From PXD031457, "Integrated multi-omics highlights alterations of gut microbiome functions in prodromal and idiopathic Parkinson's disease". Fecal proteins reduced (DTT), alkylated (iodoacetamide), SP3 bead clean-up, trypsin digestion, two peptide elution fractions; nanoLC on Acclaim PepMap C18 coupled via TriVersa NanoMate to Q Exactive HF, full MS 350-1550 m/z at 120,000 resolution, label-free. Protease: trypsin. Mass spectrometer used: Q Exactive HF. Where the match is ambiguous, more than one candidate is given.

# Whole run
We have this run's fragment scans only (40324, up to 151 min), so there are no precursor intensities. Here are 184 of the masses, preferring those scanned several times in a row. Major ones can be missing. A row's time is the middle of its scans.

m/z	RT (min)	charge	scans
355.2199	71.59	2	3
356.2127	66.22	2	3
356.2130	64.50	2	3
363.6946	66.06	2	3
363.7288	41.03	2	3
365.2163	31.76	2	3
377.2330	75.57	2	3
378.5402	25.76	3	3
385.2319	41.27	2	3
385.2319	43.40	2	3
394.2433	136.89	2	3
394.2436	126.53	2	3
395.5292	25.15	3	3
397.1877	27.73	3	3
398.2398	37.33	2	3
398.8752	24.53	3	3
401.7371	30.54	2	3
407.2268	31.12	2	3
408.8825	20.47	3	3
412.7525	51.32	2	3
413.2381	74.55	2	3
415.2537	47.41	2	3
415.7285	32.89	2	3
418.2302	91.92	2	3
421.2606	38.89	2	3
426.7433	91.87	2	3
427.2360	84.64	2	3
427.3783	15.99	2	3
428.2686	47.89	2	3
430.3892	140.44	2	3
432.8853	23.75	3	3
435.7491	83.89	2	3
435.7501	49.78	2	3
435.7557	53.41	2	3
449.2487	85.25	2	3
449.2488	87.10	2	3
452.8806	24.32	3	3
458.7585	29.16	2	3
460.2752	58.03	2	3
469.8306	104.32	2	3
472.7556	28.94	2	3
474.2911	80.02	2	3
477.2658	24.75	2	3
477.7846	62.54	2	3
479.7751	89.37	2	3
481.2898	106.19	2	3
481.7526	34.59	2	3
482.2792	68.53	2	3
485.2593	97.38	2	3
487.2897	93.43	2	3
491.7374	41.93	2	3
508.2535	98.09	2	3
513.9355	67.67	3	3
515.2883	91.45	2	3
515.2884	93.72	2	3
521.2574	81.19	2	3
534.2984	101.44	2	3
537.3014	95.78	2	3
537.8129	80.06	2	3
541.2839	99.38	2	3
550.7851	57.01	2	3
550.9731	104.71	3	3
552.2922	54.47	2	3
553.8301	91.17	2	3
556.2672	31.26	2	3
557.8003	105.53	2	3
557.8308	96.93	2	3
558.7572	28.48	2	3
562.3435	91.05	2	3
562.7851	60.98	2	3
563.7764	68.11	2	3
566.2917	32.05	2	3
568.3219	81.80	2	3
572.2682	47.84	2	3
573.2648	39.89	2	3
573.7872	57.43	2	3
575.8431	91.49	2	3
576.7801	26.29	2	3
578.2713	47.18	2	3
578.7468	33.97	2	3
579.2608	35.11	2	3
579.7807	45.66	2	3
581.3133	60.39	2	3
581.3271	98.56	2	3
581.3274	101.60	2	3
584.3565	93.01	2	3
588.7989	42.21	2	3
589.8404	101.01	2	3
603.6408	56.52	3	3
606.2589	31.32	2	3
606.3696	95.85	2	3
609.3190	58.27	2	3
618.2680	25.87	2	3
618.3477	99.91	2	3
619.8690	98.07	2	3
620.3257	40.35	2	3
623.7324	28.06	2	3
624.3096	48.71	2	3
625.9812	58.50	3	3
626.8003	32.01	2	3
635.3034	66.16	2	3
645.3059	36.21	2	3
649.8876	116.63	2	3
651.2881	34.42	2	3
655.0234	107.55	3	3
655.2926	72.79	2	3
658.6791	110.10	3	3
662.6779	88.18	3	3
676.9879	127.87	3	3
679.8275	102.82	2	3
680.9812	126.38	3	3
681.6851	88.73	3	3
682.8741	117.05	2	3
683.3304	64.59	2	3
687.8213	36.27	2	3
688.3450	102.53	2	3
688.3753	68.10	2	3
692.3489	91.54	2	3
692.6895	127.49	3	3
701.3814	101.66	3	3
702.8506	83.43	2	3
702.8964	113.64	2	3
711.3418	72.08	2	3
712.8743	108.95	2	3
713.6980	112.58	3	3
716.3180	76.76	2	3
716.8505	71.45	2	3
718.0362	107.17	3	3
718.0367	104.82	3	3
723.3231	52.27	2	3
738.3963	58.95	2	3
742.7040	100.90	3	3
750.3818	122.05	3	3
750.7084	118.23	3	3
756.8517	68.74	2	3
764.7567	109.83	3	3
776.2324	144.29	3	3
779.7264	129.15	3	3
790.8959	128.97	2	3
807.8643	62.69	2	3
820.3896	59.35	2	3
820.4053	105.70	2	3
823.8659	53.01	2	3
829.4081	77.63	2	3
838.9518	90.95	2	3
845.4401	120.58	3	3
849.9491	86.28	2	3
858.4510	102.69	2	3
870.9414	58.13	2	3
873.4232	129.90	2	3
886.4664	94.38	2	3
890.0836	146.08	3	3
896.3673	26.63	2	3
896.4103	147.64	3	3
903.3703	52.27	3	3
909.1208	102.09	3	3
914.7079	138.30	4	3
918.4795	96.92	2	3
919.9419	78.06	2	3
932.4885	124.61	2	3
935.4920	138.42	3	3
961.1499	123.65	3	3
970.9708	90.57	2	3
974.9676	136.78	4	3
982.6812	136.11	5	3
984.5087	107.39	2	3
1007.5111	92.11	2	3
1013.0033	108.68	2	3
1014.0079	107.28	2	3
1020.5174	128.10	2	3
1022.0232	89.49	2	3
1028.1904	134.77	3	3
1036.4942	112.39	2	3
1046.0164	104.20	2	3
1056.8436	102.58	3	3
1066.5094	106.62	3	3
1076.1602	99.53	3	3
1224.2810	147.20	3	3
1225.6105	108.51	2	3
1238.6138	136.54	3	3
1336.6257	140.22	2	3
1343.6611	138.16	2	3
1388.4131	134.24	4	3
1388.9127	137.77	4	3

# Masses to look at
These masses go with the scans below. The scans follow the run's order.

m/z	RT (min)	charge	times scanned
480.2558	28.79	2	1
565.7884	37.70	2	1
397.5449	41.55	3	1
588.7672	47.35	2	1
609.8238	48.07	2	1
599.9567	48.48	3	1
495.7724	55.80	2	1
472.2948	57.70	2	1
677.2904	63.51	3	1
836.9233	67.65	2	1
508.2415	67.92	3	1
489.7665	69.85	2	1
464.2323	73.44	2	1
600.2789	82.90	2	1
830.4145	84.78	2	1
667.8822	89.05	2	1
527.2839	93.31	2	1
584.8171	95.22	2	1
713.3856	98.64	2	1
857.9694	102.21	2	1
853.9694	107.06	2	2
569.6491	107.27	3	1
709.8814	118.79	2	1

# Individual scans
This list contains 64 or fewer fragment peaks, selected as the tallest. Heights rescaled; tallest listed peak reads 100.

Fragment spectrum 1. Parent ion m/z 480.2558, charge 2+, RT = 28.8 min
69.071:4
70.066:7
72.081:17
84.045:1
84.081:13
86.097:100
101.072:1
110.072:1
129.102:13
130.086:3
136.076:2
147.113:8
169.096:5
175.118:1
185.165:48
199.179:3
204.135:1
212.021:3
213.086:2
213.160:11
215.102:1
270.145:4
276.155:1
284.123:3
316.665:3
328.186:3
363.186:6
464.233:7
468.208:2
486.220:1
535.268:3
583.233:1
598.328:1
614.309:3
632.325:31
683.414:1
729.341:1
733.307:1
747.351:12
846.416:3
Best candidate: IVDPATSEK
Certainty: 99%
Labelled peaks: y1 at 147.11, y2 at 276.16, y3 at 363.19, y4 at 464.23, y5 at 535.27, y6 at 632.33, y6^2 at 316.67, y7 at 747.35, y8 at 846.42, b2 at 213.16, b3 at 328.19, y1-H2O at 129.10, y1-NH3 at 130.09, y6-H2O at 614.31, y7-H2O at 729.34, a2 at 185.17, int(PA) at 169.10, int(DP) at 213.09, int(VD) at 215.10, int(PAT) at 270.15, int(DPA) at 284.12, int(PATSE) at 486.22, imm. P at 70.07, imm. V at 72.08, imm. E-H2O at 84.05, imm. K-NH3 at 84.08, imm. L/I at 86.10

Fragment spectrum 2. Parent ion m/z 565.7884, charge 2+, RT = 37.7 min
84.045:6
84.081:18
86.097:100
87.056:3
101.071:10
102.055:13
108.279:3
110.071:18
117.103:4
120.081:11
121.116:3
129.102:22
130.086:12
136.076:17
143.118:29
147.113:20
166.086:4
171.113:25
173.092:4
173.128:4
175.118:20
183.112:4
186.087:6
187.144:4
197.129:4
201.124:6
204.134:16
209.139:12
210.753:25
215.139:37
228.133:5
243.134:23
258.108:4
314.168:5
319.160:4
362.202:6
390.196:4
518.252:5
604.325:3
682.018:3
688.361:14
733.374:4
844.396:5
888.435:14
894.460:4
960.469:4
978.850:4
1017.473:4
Best candidate: IEAEGLQADGK
Certainty: 99%
Labelled peaks: y1 at 147.11, y2 at 204.13, y3 at 319.16, y4 at 390.20, y5 at 518.25, y7 at 688.36, y9 at 888.44, y10 at 1017.47, b2 at 243.13, b3 at 314.17, y1-H2O at 129.10, y1-NH3 at 130.09, a2 at 215.14, int(GL-CO) at 143.12, int(GL) at 171.11, int(AEG) at 258.11, imm. E-H2O at 84.05, imm. K-NH3 at 84.08, imm. L/I at 86.10, imm. Q at 101.07, imm. E at 102.06

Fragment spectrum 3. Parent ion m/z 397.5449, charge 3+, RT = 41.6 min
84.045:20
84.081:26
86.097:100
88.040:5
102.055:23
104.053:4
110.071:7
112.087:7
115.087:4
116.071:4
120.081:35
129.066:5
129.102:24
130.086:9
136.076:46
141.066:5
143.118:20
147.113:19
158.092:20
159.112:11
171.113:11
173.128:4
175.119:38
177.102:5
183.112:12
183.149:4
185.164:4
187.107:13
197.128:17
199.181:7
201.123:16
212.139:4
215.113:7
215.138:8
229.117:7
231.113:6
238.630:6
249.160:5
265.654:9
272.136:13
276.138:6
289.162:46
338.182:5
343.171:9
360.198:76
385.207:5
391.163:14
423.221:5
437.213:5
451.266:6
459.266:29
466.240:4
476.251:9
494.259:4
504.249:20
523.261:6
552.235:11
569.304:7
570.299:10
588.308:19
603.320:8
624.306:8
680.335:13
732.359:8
Best candidate: M(ox)KDIVEVAGGR
Certainty: 99%
Labelled peaks: y1 at 175.12, y3 at 289.16, y4 at 360.20, y5 at 459.27, y6 at 588.31, b2 at 276.14, b3 at 391.16, b4 at 504.25, b5 at 603.32, b6 at 732.36, y1-NH3 at 158.09, y2-NH3 at 215.11, y3-NH3 at 272.14, y4-NH3 at 343.17, y6-H2O at 570.30, b2-CH4SO at 212.14, a4 at 476.25, int(AG) at 129.07, int(VA-CO) at 143.12, int(VA) at 171.11, int(DI-CO) at 201.12, int(DI) at 229.12, imm. E-H2O at 84.05, imm. K-NH3 at 84.08, imm. L/I at 86.10, imm. D at 88.04, imm. E at 102.06, imm. M at 104.05, imm. R-NH3 at 112.09

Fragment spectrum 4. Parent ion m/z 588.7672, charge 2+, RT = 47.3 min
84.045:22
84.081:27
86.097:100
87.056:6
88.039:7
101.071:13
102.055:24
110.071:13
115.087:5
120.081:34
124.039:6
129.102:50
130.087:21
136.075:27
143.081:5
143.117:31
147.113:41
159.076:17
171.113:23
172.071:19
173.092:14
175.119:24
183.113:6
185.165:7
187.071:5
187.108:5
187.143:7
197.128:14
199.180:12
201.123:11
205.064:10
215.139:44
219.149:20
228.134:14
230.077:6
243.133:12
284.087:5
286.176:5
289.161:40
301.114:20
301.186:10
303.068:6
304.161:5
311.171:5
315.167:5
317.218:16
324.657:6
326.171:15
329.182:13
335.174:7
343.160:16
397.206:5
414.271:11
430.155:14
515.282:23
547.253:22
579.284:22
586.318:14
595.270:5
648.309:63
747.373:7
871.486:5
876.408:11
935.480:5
Best candidate: NGEEVPFDNR
Certainty: 90%
Labelled peaks: y1 at 175.12, y2 at 289.16, y5 at 648.31, y5^2 at 324.66, y6 at 747.37, y7 at 876.41, b2 at 172.07, b3 at 301.11, b4 at 430.16, b3-NH3 at 284.09, a1 at 87.06, int(EVP) at 326.17, imm. E-H2O at 84.05, imm. D at 88.04, imm. E at 102.06, imm. F at 120.08

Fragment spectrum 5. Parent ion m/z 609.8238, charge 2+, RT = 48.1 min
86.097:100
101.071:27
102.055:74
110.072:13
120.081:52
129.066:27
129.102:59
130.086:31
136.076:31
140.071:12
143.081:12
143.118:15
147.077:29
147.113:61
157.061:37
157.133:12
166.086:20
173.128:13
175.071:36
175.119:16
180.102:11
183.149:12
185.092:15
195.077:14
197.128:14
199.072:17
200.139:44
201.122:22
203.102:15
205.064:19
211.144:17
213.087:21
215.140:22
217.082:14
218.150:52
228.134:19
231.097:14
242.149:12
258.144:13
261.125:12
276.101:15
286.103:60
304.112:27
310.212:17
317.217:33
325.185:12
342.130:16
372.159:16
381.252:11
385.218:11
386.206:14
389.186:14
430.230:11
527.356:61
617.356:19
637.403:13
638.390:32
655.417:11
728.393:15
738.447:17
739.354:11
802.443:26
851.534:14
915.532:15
Best candidate: SSELM(ox)QPIVAK
Certainty: 99%
Labelled peaks: y1 at 147.11, y2 at 218.15, y3 at 317.22, y5 at 527.36, y6 at 655.42, y7 at 802.44, y8 at 915.53, b2 at 175.07, b3 at 304.11, y1-H2O at 129.10, y1-NH3 at 130.09, y2-H2O at 200.14, y2-NH3 at 201.12, y6-NH3 at 638.39, y7-CH4SO at 738.45, y8-CH4SO at 851.53, b2-H2O at 157.06, b3-H2O at 286.10, a2 at 147.08, int(PI-CO) at 183.15, int(SE-H2O) at 199.07, int(PI) at 211.14, int(SE) at 217.08, int(LM(ox)) at 261.13, int(M(ox)Q) at 276.10, int(PIV) at 310.21, int(PIVA) at 381.25, int(LM(ox)Q) at 389.19, imm. L/I at 86.10, imm. Q at 101.07, imm. E at 102.06

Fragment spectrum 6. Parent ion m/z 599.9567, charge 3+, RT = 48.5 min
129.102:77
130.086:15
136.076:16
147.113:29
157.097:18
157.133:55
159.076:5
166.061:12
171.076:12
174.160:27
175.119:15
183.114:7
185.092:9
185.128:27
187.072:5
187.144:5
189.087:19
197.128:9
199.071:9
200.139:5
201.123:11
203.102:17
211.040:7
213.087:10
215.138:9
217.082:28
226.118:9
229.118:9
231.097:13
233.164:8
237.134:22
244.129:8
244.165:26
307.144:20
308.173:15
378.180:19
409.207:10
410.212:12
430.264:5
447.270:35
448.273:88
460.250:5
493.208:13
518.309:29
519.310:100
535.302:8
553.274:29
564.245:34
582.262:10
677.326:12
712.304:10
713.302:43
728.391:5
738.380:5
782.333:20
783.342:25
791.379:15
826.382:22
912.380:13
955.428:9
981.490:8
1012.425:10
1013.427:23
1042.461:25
Best candidate: VHAINADGTQNIADAC(cam)K
Certainty: 99%
Labelled peaks: y1 at 147.11, y2 at 307.14, y3 at 378.18, y4 at 493.21, y5 at 564.25, y6 at 677.33, y7 at 791.38, b2 at 237.13, b3 at 308.17, b5 at 535.30, b16^2 at 826.38, y1-H2O at 129.10, y1-NH3 at 130.09

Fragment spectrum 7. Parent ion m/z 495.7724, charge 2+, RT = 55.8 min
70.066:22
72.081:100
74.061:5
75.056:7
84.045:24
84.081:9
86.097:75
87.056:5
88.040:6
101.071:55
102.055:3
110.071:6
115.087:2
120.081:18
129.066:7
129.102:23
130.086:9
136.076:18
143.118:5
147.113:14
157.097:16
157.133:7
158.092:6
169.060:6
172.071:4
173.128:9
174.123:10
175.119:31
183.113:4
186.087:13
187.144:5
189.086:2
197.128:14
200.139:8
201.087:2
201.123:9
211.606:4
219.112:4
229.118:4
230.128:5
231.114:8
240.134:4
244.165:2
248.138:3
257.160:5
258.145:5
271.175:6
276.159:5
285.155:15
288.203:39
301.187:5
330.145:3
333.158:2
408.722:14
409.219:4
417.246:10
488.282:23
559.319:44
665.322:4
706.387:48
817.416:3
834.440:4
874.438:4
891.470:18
Best candidate: VGQFAAEIR
Certainty: 99%
Labelled peaks: y1 at 175.12, y2 at 288.20, y3 at 417.25, y4 at 488.28, y5 at 559.32, y6 at 706.39, y7 at 834.44, y8 at 891.47, b2 at 157.10, b3 at 285.16, y1-NH3 at 158.09, y2-NH3 at 271.18, y7-NH3 at 817.42, y7-H2O^2 at 408.72, y8-NH3 at 874.44, a2 at 129.10, a3 at 257.16, int(GQ) at 186.09, int(AE) at 201.09, int(FA) at 219.11, int(GQF) at 333.16, imm. V at 72.08, imm. E-H2O at 84.05, imm. L/I at 86.10, imm. Q at 101.07, imm. E at 102.06, imm. F at 120.08, y7-H2O^2+i at 409.22

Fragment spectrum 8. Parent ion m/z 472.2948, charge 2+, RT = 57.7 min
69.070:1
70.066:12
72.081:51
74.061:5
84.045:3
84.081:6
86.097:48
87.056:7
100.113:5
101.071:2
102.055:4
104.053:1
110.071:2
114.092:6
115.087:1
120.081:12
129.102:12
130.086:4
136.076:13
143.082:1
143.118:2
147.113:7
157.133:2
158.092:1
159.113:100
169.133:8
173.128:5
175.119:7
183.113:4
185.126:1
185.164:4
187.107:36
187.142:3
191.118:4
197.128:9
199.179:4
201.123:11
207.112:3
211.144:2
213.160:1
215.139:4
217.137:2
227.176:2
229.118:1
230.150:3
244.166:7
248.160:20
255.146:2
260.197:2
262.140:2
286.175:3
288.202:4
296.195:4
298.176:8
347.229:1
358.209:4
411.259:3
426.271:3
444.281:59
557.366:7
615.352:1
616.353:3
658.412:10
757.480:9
Best candidate: SVVTIPVTK
Certainty: 99%
Labelled peaks: y1 at 147.11, y2 at 248.16, y3 at 347.23, y4 at 444.28, y5 at 557.37, y6 at 658.41, y7 at 757.48, b2 at 187.11, b3 at 286.18, y1-H2O at 129.10, y1-NH3 at 130.09, y2-H2O at 230.15, y4-H2O at 426.27, a2 at 159.11, int(PV-CO) at 169.13, int(VT-CO) at 173.13, int(VT-H2O) at 183.11, int(TI-CO) at 187.14, int(PV) at 197.13, int(VT) at 201.12, int(IP) at 211.14, int(TI) at 215.14, int(PVT) at 298.18, int(VTIP) at 411.26, imm. P at 70.07, imm. V at 72.08, imm. T at 74.06, imm. K-NH3 at 84.08, imm. L/I at 86.10

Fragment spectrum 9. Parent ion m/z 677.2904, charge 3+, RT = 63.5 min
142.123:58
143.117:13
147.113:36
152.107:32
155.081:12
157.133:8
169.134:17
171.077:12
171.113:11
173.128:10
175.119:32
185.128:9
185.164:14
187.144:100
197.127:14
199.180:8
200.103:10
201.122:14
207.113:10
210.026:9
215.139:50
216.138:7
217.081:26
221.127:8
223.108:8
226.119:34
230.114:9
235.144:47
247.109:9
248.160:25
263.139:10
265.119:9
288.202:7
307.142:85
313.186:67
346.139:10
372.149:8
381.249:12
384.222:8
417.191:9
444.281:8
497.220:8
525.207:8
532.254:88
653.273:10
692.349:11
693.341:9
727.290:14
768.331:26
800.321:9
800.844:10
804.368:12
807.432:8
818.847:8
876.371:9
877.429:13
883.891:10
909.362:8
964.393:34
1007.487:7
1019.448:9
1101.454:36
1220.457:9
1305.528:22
Best candidate: LTDTFM(ox)GFHC(cam)GNTPQC(cam)K
Certainty: 99%
Labelled peaks: y1 at 147.11, y2 at 307.14, y4 at 532.25, y7 at 804.37, y8 at 964.39, y9 at 1101.45, y11 at 1305.53, y11^2 at 653.27, y13^2 at 800.32, b2 at 215.14, y3-H2O at 417.19, y13-CH4SO^2 at 768.33, b2-H2O at 197.13, a2 at 187.14, b2+i at 216.14

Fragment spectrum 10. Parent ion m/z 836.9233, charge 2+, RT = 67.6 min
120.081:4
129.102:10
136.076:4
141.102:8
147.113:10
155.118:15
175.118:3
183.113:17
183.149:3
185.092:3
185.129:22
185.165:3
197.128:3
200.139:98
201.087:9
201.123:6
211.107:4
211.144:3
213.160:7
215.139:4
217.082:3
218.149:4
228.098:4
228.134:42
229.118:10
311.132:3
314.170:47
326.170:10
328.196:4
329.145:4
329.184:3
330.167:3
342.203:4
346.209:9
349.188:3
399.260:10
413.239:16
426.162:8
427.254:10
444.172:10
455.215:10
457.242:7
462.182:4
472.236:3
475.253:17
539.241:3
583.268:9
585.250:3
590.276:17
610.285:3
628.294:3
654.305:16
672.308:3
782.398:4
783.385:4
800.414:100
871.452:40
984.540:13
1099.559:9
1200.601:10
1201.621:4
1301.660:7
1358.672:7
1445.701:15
Best candidate: NISGTTDLAPLDEQAK
Certainty: 99%
Labelled peaks: y1 at 147.11, y2 at 218.15, y3 at 346.21, y4 at 475.25, y5 at 590.28, y7 at 800.41, y8 at 871.45, y9 at 984.54, y10 at 1099.56, y11 at 1200.60, y12 at 1301.66, y13 at 1358.67, y14 at 1445.70, b2 at 228.13, y1-H2O at 129.10, y2-NH3 at 201.12, y3-H2O at 328.20, y3-NH3 at 329.18, y4-H2O at 457.24, y7-H2O at 782.40, y7-NH3 at 783.39, b2-NH3 at 211.11, a2 at 200.14, int(PL-CO) at 183.15, int(LA) at 185.13, int(PL) at 211.14, int(TD) at 217.08, int(DL) at 229.12, int(EQA-H2O) at 311.13, int(PLD) at 326.17, int(EQA) at 329.15, int(TDL) at 330.17, int(DEQA) at 444.17, int(PLDE) at 455.22, int(PLDEQ) at 583.27, int(PLDEQA) at 654.31, y11+i at 1201.62

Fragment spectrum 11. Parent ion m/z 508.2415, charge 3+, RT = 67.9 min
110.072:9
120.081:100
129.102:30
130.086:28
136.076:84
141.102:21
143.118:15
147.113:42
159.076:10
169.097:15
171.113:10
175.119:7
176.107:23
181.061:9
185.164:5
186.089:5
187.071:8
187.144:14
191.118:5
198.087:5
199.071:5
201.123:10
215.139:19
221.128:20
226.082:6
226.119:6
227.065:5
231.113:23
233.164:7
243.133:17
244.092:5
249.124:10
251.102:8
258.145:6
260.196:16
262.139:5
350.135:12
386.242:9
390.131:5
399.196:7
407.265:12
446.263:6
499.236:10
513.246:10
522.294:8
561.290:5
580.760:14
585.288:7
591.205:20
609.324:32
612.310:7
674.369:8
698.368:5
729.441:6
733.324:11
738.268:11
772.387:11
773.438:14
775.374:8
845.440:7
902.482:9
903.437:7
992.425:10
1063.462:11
Best candidate: FTLPAGC(cam)YVNHDK via the M+1 peak
Certainty: 90%
Labelled peaks: y1 at 147.11, y2 at 262.14, y3 at 399.20, y4 at 513.25, y5 at 612.31, y6 at 775.37, y8 at 992.43, y9 at 1063.46, y10^2 at 580.76, b2 at 249.12, y1-H2O at 129.10, y1-NH3 at 130.09, b2-H2O at 231.11, a2 at 221.13, int(PA-CO) at 141.10, int(PA) at 169.10, int(TL-CO) at 187.14, int(TL) at 215.14, int(PAG) at 226.12, imm. H at 110.07, imm. F at 120.08, imm. Y at 136.08

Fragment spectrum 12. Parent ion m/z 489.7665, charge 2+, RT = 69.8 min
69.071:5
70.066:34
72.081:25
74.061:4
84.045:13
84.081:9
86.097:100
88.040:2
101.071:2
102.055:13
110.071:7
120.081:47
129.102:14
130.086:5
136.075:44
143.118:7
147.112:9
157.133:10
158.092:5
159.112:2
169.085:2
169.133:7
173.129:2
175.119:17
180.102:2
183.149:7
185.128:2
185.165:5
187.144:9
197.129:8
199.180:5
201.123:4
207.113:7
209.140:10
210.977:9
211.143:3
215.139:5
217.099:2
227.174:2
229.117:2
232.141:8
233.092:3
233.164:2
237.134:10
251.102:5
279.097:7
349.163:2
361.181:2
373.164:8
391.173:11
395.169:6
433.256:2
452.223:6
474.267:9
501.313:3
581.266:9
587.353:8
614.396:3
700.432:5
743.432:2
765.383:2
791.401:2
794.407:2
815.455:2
Best candidate: YDILLEGR
Certainty: 50%
Also possible: YDIILEGR (confidence 50%)
Labelled peaks for the first candidate: y1 at 175.12, y2 at 232.14, y3 at 361.18, y4 at 474.27, y5 at 587.35, y6 at 700.43, y7 at 815.46, b2 at 279.10, y1-NH3 at 158.09, a2 at 251.10, imm. E-H2O at 84.05, imm. L/I at 86.10, imm. D at 88.04, imm. E at 102.06, imm. Y at 136.08
Likely also present: HVPVIEPIEGGYR, 3+, precursor 489.26. Ions: b2 at 237.13, b4 at 433.26, y4 at 452.22, y5 at 581.27, y7 at 791.40

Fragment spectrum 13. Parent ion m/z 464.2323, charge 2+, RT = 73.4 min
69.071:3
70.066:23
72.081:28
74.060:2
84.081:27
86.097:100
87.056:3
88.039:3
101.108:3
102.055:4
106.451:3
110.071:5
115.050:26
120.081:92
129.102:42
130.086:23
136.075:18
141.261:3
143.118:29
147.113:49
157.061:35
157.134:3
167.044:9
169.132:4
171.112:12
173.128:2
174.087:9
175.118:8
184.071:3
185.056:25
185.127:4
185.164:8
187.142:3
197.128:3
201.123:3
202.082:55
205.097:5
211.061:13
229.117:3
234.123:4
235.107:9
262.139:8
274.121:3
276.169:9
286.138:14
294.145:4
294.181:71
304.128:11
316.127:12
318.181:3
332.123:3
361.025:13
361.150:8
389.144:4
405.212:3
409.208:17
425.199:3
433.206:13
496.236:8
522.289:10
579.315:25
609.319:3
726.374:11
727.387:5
Best candidate: SNFGLDFK
Certainty: 99%
Labelled peaks: y1 at 147.11, y2 at 294.18, y3 at 409.21, y4 at 522.29, y5 at 579.32, y6 at 726.37, b2 at 202.08, y1-H2O at 129.10, y1-NH3 at 130.09, y2-H2O at 276.17, b2-H2O at 184.07, b2-NH3 at 185.06, b3-NH3 at 332.12, b4-NH3 at 389.14, a2 at 174.09, int(GL-CO) at 143.12, int(GL) at 171.11, int(LD-CO) at 201.12, int(FG) at 205.10, int(LD) at 229.12, int(GLD) at 286.14, int(FGL) at 318.18, int(FGLD) at 433.21, imm. K-NH3 at 84.08, imm. L/I at 86.10, imm. N at 87.06, imm. D at 88.04, imm. K at 101.11, imm. F at 120.08, y6+i at 727.39

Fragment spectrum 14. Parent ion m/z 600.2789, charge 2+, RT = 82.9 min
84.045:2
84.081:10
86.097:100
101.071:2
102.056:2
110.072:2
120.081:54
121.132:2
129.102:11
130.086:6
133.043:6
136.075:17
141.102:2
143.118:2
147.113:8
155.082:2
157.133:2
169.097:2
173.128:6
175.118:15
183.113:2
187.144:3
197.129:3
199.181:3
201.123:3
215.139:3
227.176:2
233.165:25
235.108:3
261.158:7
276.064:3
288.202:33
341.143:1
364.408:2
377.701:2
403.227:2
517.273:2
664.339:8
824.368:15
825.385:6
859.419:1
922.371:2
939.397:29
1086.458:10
Best candidate: IFDC(cam)FNDLR
Certainty: 99%
Labelled peaks: y1 at 175.12, y2 at 288.20, y3 at 403.23, y4 at 517.27, y5 at 664.34, y6 at 824.37, y7 at 939.40, y8 at 1086.46, b2 at 261.16, y7-NH3 at 922.37, a2 at 233.17, int(DC(cam)) at 276.06, imm. L/I at 86.10, imm. F at 120.08, imm. C(cam) at 133.04, y6+i at 825.39

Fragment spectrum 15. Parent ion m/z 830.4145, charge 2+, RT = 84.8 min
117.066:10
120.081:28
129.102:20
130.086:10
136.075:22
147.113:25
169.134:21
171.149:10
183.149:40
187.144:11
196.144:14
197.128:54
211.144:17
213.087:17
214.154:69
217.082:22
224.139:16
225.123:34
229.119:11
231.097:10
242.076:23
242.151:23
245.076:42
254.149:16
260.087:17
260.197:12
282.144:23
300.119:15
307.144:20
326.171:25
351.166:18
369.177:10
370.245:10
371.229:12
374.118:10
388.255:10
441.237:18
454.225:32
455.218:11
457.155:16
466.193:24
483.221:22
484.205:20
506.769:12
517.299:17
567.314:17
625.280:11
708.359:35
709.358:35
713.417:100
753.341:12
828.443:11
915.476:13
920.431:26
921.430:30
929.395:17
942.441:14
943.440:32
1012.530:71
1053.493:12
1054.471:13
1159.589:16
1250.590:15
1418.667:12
Best candidate: QLGSDFPSDPVEQLK
Certainty: 99%
Labelled peaks: y1 at 147.11, y2 at 260.20, y3 at 388.26, y4 at 517.30, y6 at 713.42, y7 at 828.44, y8 at 915.48, y9 at 1012.53, y9^2 at 506.77, y10 at 1159.59, y13 at 1418.67, b2 at 242.15, y1-H2O at 129.10, y1-NH3 at 130.09, y3-H2O at 370.25, y3-NH3 at 371.23, b2-H2O at 224.14, b2-NH3 at 225.12, b3-NH3 at 282.14, b4-NH3 at 369.18, b5-H2O at 483.22, b5-NH3 at 484.21, b9-H2O at 929.40, a2 at 214.15, int(PV-CO) at 169.13, int(PV) at 197.13, int(DP) at 213.09, int(VE) at 229.12, int(GSD-H2O) at 242.08, int(GSD) at 260.09, int(PSD) at 300.12, int(PVE) at 326.17, int(PVEQ) at 454.23, int(PVEQL) at 567.31, int(PSDPVE) at 625.28, imm. F at 120.08

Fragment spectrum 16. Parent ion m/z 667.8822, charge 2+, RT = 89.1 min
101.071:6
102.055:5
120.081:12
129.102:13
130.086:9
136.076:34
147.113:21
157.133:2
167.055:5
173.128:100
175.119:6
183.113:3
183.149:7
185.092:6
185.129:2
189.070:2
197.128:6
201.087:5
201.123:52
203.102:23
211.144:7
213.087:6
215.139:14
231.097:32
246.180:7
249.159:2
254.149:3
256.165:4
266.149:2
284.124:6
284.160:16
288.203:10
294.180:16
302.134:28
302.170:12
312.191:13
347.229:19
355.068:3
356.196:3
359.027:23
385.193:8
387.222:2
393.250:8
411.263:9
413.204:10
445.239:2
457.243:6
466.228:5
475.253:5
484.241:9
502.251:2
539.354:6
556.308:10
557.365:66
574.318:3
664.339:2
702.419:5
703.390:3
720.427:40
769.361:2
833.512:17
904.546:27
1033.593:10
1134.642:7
Best candidate: SLTEAIYPLTVK
Certainty: 99%
Labelled peaks: y1 at 147.11, y2 at 246.18, y3 at 347.23, y5 at 557.37, y6 at 720.43, y7 at 833.51, y8 at 904.55, y9 at 1033.59, y10 at 1134.64, b2 at 201.12, b3 at 302.17, b5 at 502.25, y1-H2O at 129.10, y1-NH3 at 130.09, y5-H2O at 539.35, y6-H2O at 702.42, b2-H2O at 183.11, b3-H2O at 284.16, b4-H2O at 413.20, b5-H2O at 484.24, a2 at 173.13, int(AI-CO) at 157.13, int(PL-CO) at 183.15, int(AI) at 185.13, int(LT-H2O) at 197.13, int(EA) at 201.09, int(TE-CO) at 203.10, int(PL) at 211.14, int(TE-H2O) at 213.09, int(LT) at 215.14, int(TE) at 231.10, int(TEA-H2O) at 284.12, int(PLT-H2O) at 294.18, int(TEA) at 302.13, int(PLT) at 312.19, int(PLTV) at 411.26, int(AIYP) at 445.24, int(YPLT) at 475.25, imm. E at 102.06, imm. Y at 136.08

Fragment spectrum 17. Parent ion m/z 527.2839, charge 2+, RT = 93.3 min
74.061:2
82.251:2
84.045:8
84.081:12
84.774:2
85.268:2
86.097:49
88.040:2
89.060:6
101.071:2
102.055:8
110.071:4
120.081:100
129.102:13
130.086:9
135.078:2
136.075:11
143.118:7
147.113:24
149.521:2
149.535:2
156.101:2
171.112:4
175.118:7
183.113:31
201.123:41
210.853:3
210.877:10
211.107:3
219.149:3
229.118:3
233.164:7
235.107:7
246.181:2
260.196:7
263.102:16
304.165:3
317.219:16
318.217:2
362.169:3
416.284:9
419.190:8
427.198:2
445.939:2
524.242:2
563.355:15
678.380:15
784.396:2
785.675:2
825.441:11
Best candidate: EVFDFVGIK
Certainty: 98%
Labelled peaks: y1 at 147.11, y2 at 260.20, y3 at 317.22, y4 at 416.28, y5 at 563.36, y6 at 678.38, y7 at 825.44, b2 at 229.12, y1-H2O at 129.10, y1-NH3 at 130.09, b2-H2O at 211.11, a1 at 102.06, a2 at 201.12, int(GI-CO) at 143.12, int(GI) at 171.11, int(FD-CO) at 235.11, int(FD) at 263.10, int(FVG) at 304.17, int(VFD) at 362.17, int(DFVG) at 419.19, imm. E-H2O at 84.05, imm. K-NH3 at 84.08, imm. L/I at 86.10, imm. D at 88.04, imm. F at 120.08, y3+i at 318.22

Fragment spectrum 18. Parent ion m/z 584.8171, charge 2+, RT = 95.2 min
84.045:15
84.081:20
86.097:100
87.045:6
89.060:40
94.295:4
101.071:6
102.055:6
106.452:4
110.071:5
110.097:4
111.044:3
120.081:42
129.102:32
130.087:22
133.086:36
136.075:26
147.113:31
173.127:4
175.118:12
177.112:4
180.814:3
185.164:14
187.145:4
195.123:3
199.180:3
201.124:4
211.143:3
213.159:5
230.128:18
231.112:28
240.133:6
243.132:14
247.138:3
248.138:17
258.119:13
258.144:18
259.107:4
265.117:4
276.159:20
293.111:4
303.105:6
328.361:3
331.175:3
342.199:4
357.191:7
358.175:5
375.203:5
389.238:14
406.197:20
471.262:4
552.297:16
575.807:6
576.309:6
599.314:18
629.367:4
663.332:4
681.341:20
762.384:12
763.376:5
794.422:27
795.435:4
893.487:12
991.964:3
Best candidate: QFVLEYLEK
Certainty: 99%
Labelled peaks: y1 at 147.11, y2 at 276.16, y3 at 389.24, y4 at 552.30, y5 at 681.34, y6 at 794.42, b3 at 375.20, b7 at 893.49, y1-H2O at 129.10, y1-NH3 at 130.09, y2-H2O at 258.14, y5-H2O at 663.33, b2-H2O at 258.12, b2-NH3 at 259.11, b3-H2O at 357.19, b3-NH3 at 358.18, b4-NH3 at 471.26, b5-H2O at 599.31, b6-H2O at 762.38, b6-NH3 at 763.38, a1 at 101.07, a2 at 248.14, precursor-H2O^2 at 575.81, precursor-NH3^2 at 576.31, int(VL-CO) at 185.16, int(VL) at 213.16, int(LE) at 243.13, int(EY-CO) at 265.12, int(EY) at 293.11, int(VLE) at 342.20, int(LEY) at 406.20, imm. E-H2O at 84.05, imm. K-NH3 at 84.08, imm. L/I at 86.10, imm. E at 102.06, imm. F at 120.08, imm. Y at 136.08, y6+i at 795.44

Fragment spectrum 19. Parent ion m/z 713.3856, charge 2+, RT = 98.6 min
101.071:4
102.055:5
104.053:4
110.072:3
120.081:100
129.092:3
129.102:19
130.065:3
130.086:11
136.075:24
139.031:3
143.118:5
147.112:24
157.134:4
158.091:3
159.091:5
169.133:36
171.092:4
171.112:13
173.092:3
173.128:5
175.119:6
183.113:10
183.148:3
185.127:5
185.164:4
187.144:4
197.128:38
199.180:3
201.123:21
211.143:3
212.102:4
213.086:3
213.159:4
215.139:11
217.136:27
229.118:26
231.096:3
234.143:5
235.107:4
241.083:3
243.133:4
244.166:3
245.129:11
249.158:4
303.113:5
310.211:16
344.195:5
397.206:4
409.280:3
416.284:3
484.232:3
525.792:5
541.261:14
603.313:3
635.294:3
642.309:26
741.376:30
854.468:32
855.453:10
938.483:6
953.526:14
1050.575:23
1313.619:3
Best candidate: LDFPVIVTGSYSK
Certainty: 99%
Labelled peaks: y1 at 147.11, y2 at 234.14, y3 at 397.21, y4 at 484.23, y5 at 541.26, y6 at 642.31, y7 at 741.38, y8 at 854.47, y9 at 953.53, y10 at 1050.58, y10^2 at 525.79, b2 at 229.12, y1-H2O at 129.10, y1-NH3 at 130.09, a2 at 201.12, int(PV-CO) at 169.13, int(VI-CO) at 185.16, int(PV) at 197.13, int(VI) at 213.16, int(FP-CO) at 217.14, int(FP) at 245.13, int(PVI) at 310.21, int(FPV) at 344.20, int(PVIV) at 409.28, imm. F at 120.08, imm. Y at 136.08

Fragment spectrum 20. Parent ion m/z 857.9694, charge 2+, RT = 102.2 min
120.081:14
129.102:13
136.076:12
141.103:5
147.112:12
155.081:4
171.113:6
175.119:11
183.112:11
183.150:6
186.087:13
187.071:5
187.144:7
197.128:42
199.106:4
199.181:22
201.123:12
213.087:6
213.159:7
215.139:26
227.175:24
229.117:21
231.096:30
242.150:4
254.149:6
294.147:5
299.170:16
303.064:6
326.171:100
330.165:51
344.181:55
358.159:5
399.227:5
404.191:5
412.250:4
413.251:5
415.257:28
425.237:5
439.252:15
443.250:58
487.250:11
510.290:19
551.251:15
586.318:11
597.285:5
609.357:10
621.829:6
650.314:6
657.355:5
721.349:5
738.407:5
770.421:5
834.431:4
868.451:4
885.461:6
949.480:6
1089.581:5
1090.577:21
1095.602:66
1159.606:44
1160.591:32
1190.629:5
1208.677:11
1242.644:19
Best candidate: ITEVIPLDLAVEQM(ox)K
Certainty: 99%
Labelled peaks: y1 at 147.11, y2 at 294.15, y4 at 551.25, y5 at 650.31, y6 at 721.35, y7 at 834.43, y8 at 949.48, y10 at 1159.61, b2 at 215.14, b3 at 344.18, b4 at 443.25, y1-H2O at 129.10, y3-H2O at 404.19, y4-CH4SO at 487.25, y5-CH4SO at 586.32, y6-CH4SO at 657.36, y8-CH4SO at 885.46, y10-CH4SO at 1095.60, y11-CH4SO at 1208.68, b2-H2O at 197.13, b3-H2O at 326.17, b4-H2O at 425.24, a2 at 187.14, a4 at 415.26, int(TEV) at 330.17, int(DLAV) at 399.23, int(EVIP) at 439.25, int(PLDLA) at 510.29, int(PLDLAV) at 609.36, y10+i at 1160.59

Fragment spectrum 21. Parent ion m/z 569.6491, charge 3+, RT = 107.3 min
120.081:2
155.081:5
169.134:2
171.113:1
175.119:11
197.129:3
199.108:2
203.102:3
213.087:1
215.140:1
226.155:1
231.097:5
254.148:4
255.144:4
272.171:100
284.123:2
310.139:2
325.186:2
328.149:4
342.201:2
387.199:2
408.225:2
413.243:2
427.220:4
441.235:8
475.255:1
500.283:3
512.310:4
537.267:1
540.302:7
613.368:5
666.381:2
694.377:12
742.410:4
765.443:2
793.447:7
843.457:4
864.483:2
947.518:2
Best candidate: VPTELPGVATEILDPR
Certainty: 99%
Labelled peaks: y1 at 175.12, y2 at 272.17, y3 at 387.20, y4 at 500.28, y5 at 613.37, y6 at 742.41, y7 at 843.46, b2 at 197.13, b4 at 427.22, b5 at 540.30, b7 at 694.38, b8 at 793.45, b9 at 864.48, y2-NH3 at 255.14, b10-H2O at 947.52, a2 at 169.13, a5 at 512.31, a7 at 666.38, a8 at 765.44, int(PG) at 155.08, int(VA) at 171.11, int(PT) at 199.11, int(TE-CO) at 203.10, int(DP) at 213.09, int(TE) at 231.10, int(PGV) at 254.15, int(PTE-H2O) at 310.14, int(PGVA) at 325.19, int(PTE) at 328.15, int(ILD) at 342.20, int(PTEL) at 441.24

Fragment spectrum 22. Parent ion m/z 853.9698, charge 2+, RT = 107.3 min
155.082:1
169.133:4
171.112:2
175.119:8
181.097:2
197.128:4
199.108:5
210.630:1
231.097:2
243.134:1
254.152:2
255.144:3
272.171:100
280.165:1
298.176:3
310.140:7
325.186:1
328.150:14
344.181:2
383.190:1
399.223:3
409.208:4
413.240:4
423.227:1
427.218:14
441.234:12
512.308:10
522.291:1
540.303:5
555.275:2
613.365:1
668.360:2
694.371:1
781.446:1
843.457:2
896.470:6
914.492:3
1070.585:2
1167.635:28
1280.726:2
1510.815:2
Same neutral mass as scan 21, at another charge and at about the same time. The peaks in common include that scan's b2, b4, b5, b7, y1, y2, y5 and y7.
Best candidate: VPTELPGVATEILDPR
Certainty: 99%
Labelled peaks: y1 at 175.12, y2 at 272.17, y5 at 613.37, y7 at 843.46, y8 at 914.49, y10 at 1070.59, y11 at 1167.64, y12 at 1280.73, y14 at 1510.82, b2 at 197.13, b3 at 298.18, b4 at 427.22, b5 at 540.30, b7 at 694.37, y2-NH3 at 255.14, b3-H2O at 280.17, b4-H2O at 409.21, b5-H2O at 522.29, a2 at 169.13, a4 at 399.22, a5 at 512.31, int(PG) at 155.08, int(VA) at 171.11, int(PT-H2O) at 181.10, int(PT) at 199.11, int(TE) at 231.10, int(EL) at 243.13, int(PGV) at 254.15, int(PTE-H2O) at 310.14, int(PGVA) at 325.19, int(PTE) at 328.15, int(TEL) at 344.18, int(PTEL) at 441.23, int(PGVATE) at 555.28

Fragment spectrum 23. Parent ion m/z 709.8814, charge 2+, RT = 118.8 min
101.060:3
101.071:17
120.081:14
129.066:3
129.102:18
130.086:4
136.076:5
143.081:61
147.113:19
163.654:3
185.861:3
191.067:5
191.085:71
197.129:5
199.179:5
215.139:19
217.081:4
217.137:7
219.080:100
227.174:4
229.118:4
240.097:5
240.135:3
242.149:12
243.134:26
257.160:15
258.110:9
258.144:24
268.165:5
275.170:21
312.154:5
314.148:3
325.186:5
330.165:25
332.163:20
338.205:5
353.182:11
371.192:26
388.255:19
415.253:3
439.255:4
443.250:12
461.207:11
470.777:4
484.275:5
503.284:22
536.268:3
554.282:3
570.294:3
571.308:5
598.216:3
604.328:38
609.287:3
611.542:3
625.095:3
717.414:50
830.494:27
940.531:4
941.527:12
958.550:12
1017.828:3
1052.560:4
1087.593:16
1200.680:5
Best candidate: SMLEQILTDIQK
Certainty: 99%
Labelled peaks: y1 at 147.11, y2 at 275.17, y3 at 388.26, y4 at 503.28, y5 at 604.33, y6 at 717.41, y7 at 830.49, y8 at 958.55, y9 at 1087.59, y10 at 1200.68, b2 at 219.08, b3 at 332.16, b4 at 461.21, y1-H2O at 129.10, y1-NH3 at 130.09, y2-H2O at 257.16, y2-NH3 at 258.14, y8-H2O at 940.53, y8-NH3 at 941.53, y8-H2O^2 at 470.78, b3-H2O at 314.15, a2 at 191.09, int(LT-H2O) at 197.13, int(IL-CO) at 199.18, int(LT) at 215.14, int(TD) at 217.08, int(IL) at 227.17, int(DI) at 229.12, int(EQ-H2O) at 240.10, int(QI) at 242.15, int(LE) at 243.13, int(EQ) at 258.11, int(LTD-H2O) at 312.15, int(LTD) at 330.17, int(LEQ-H2O) at 353.18, int(LEQ) at 371.19, int(ILTD) at 443.25, int(LEQI) at 484.28, imm. Q at 101.07

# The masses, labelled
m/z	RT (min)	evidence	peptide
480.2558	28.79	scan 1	IVDPATSEK
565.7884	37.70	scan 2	IEAEGLQADGK
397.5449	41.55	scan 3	M(ox)KDIVEVAGGR
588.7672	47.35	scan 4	NGEEVPFDNR
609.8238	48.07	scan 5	SSELM(ox)QPIVAK
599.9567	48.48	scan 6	VHAINADGTQNIADAC(cam)K
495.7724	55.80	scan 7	VGQFAAEIR
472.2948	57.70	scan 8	SVVTIPVTK
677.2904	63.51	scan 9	LTDTFM(ox)GFHC(cam)GNTPQC(cam)K
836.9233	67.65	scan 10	NISGTTDLAPLDEQAK
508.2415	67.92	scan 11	FTLPAGC(cam)YVNHDK via the M+1 peak
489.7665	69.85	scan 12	YDILLEGR (I or L uncertain)
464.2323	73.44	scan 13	SNFGLDFK
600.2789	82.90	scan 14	IFDC(cam)FNDLR
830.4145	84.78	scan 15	QLGSDFPSDPVEQLK
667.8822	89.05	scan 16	SLTEAIYPLTVK
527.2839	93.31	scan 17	EVFDFVGIK
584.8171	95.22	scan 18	QFVLEYLEK
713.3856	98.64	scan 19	LDFPVIVTGSYSK
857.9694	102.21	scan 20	ITEVIPLDLAVEQM(ox)K
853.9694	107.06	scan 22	VPTELPGVATEILDPR
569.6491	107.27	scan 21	VPTELPGVATEILDPR
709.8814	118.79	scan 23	SMLEQILTDIQK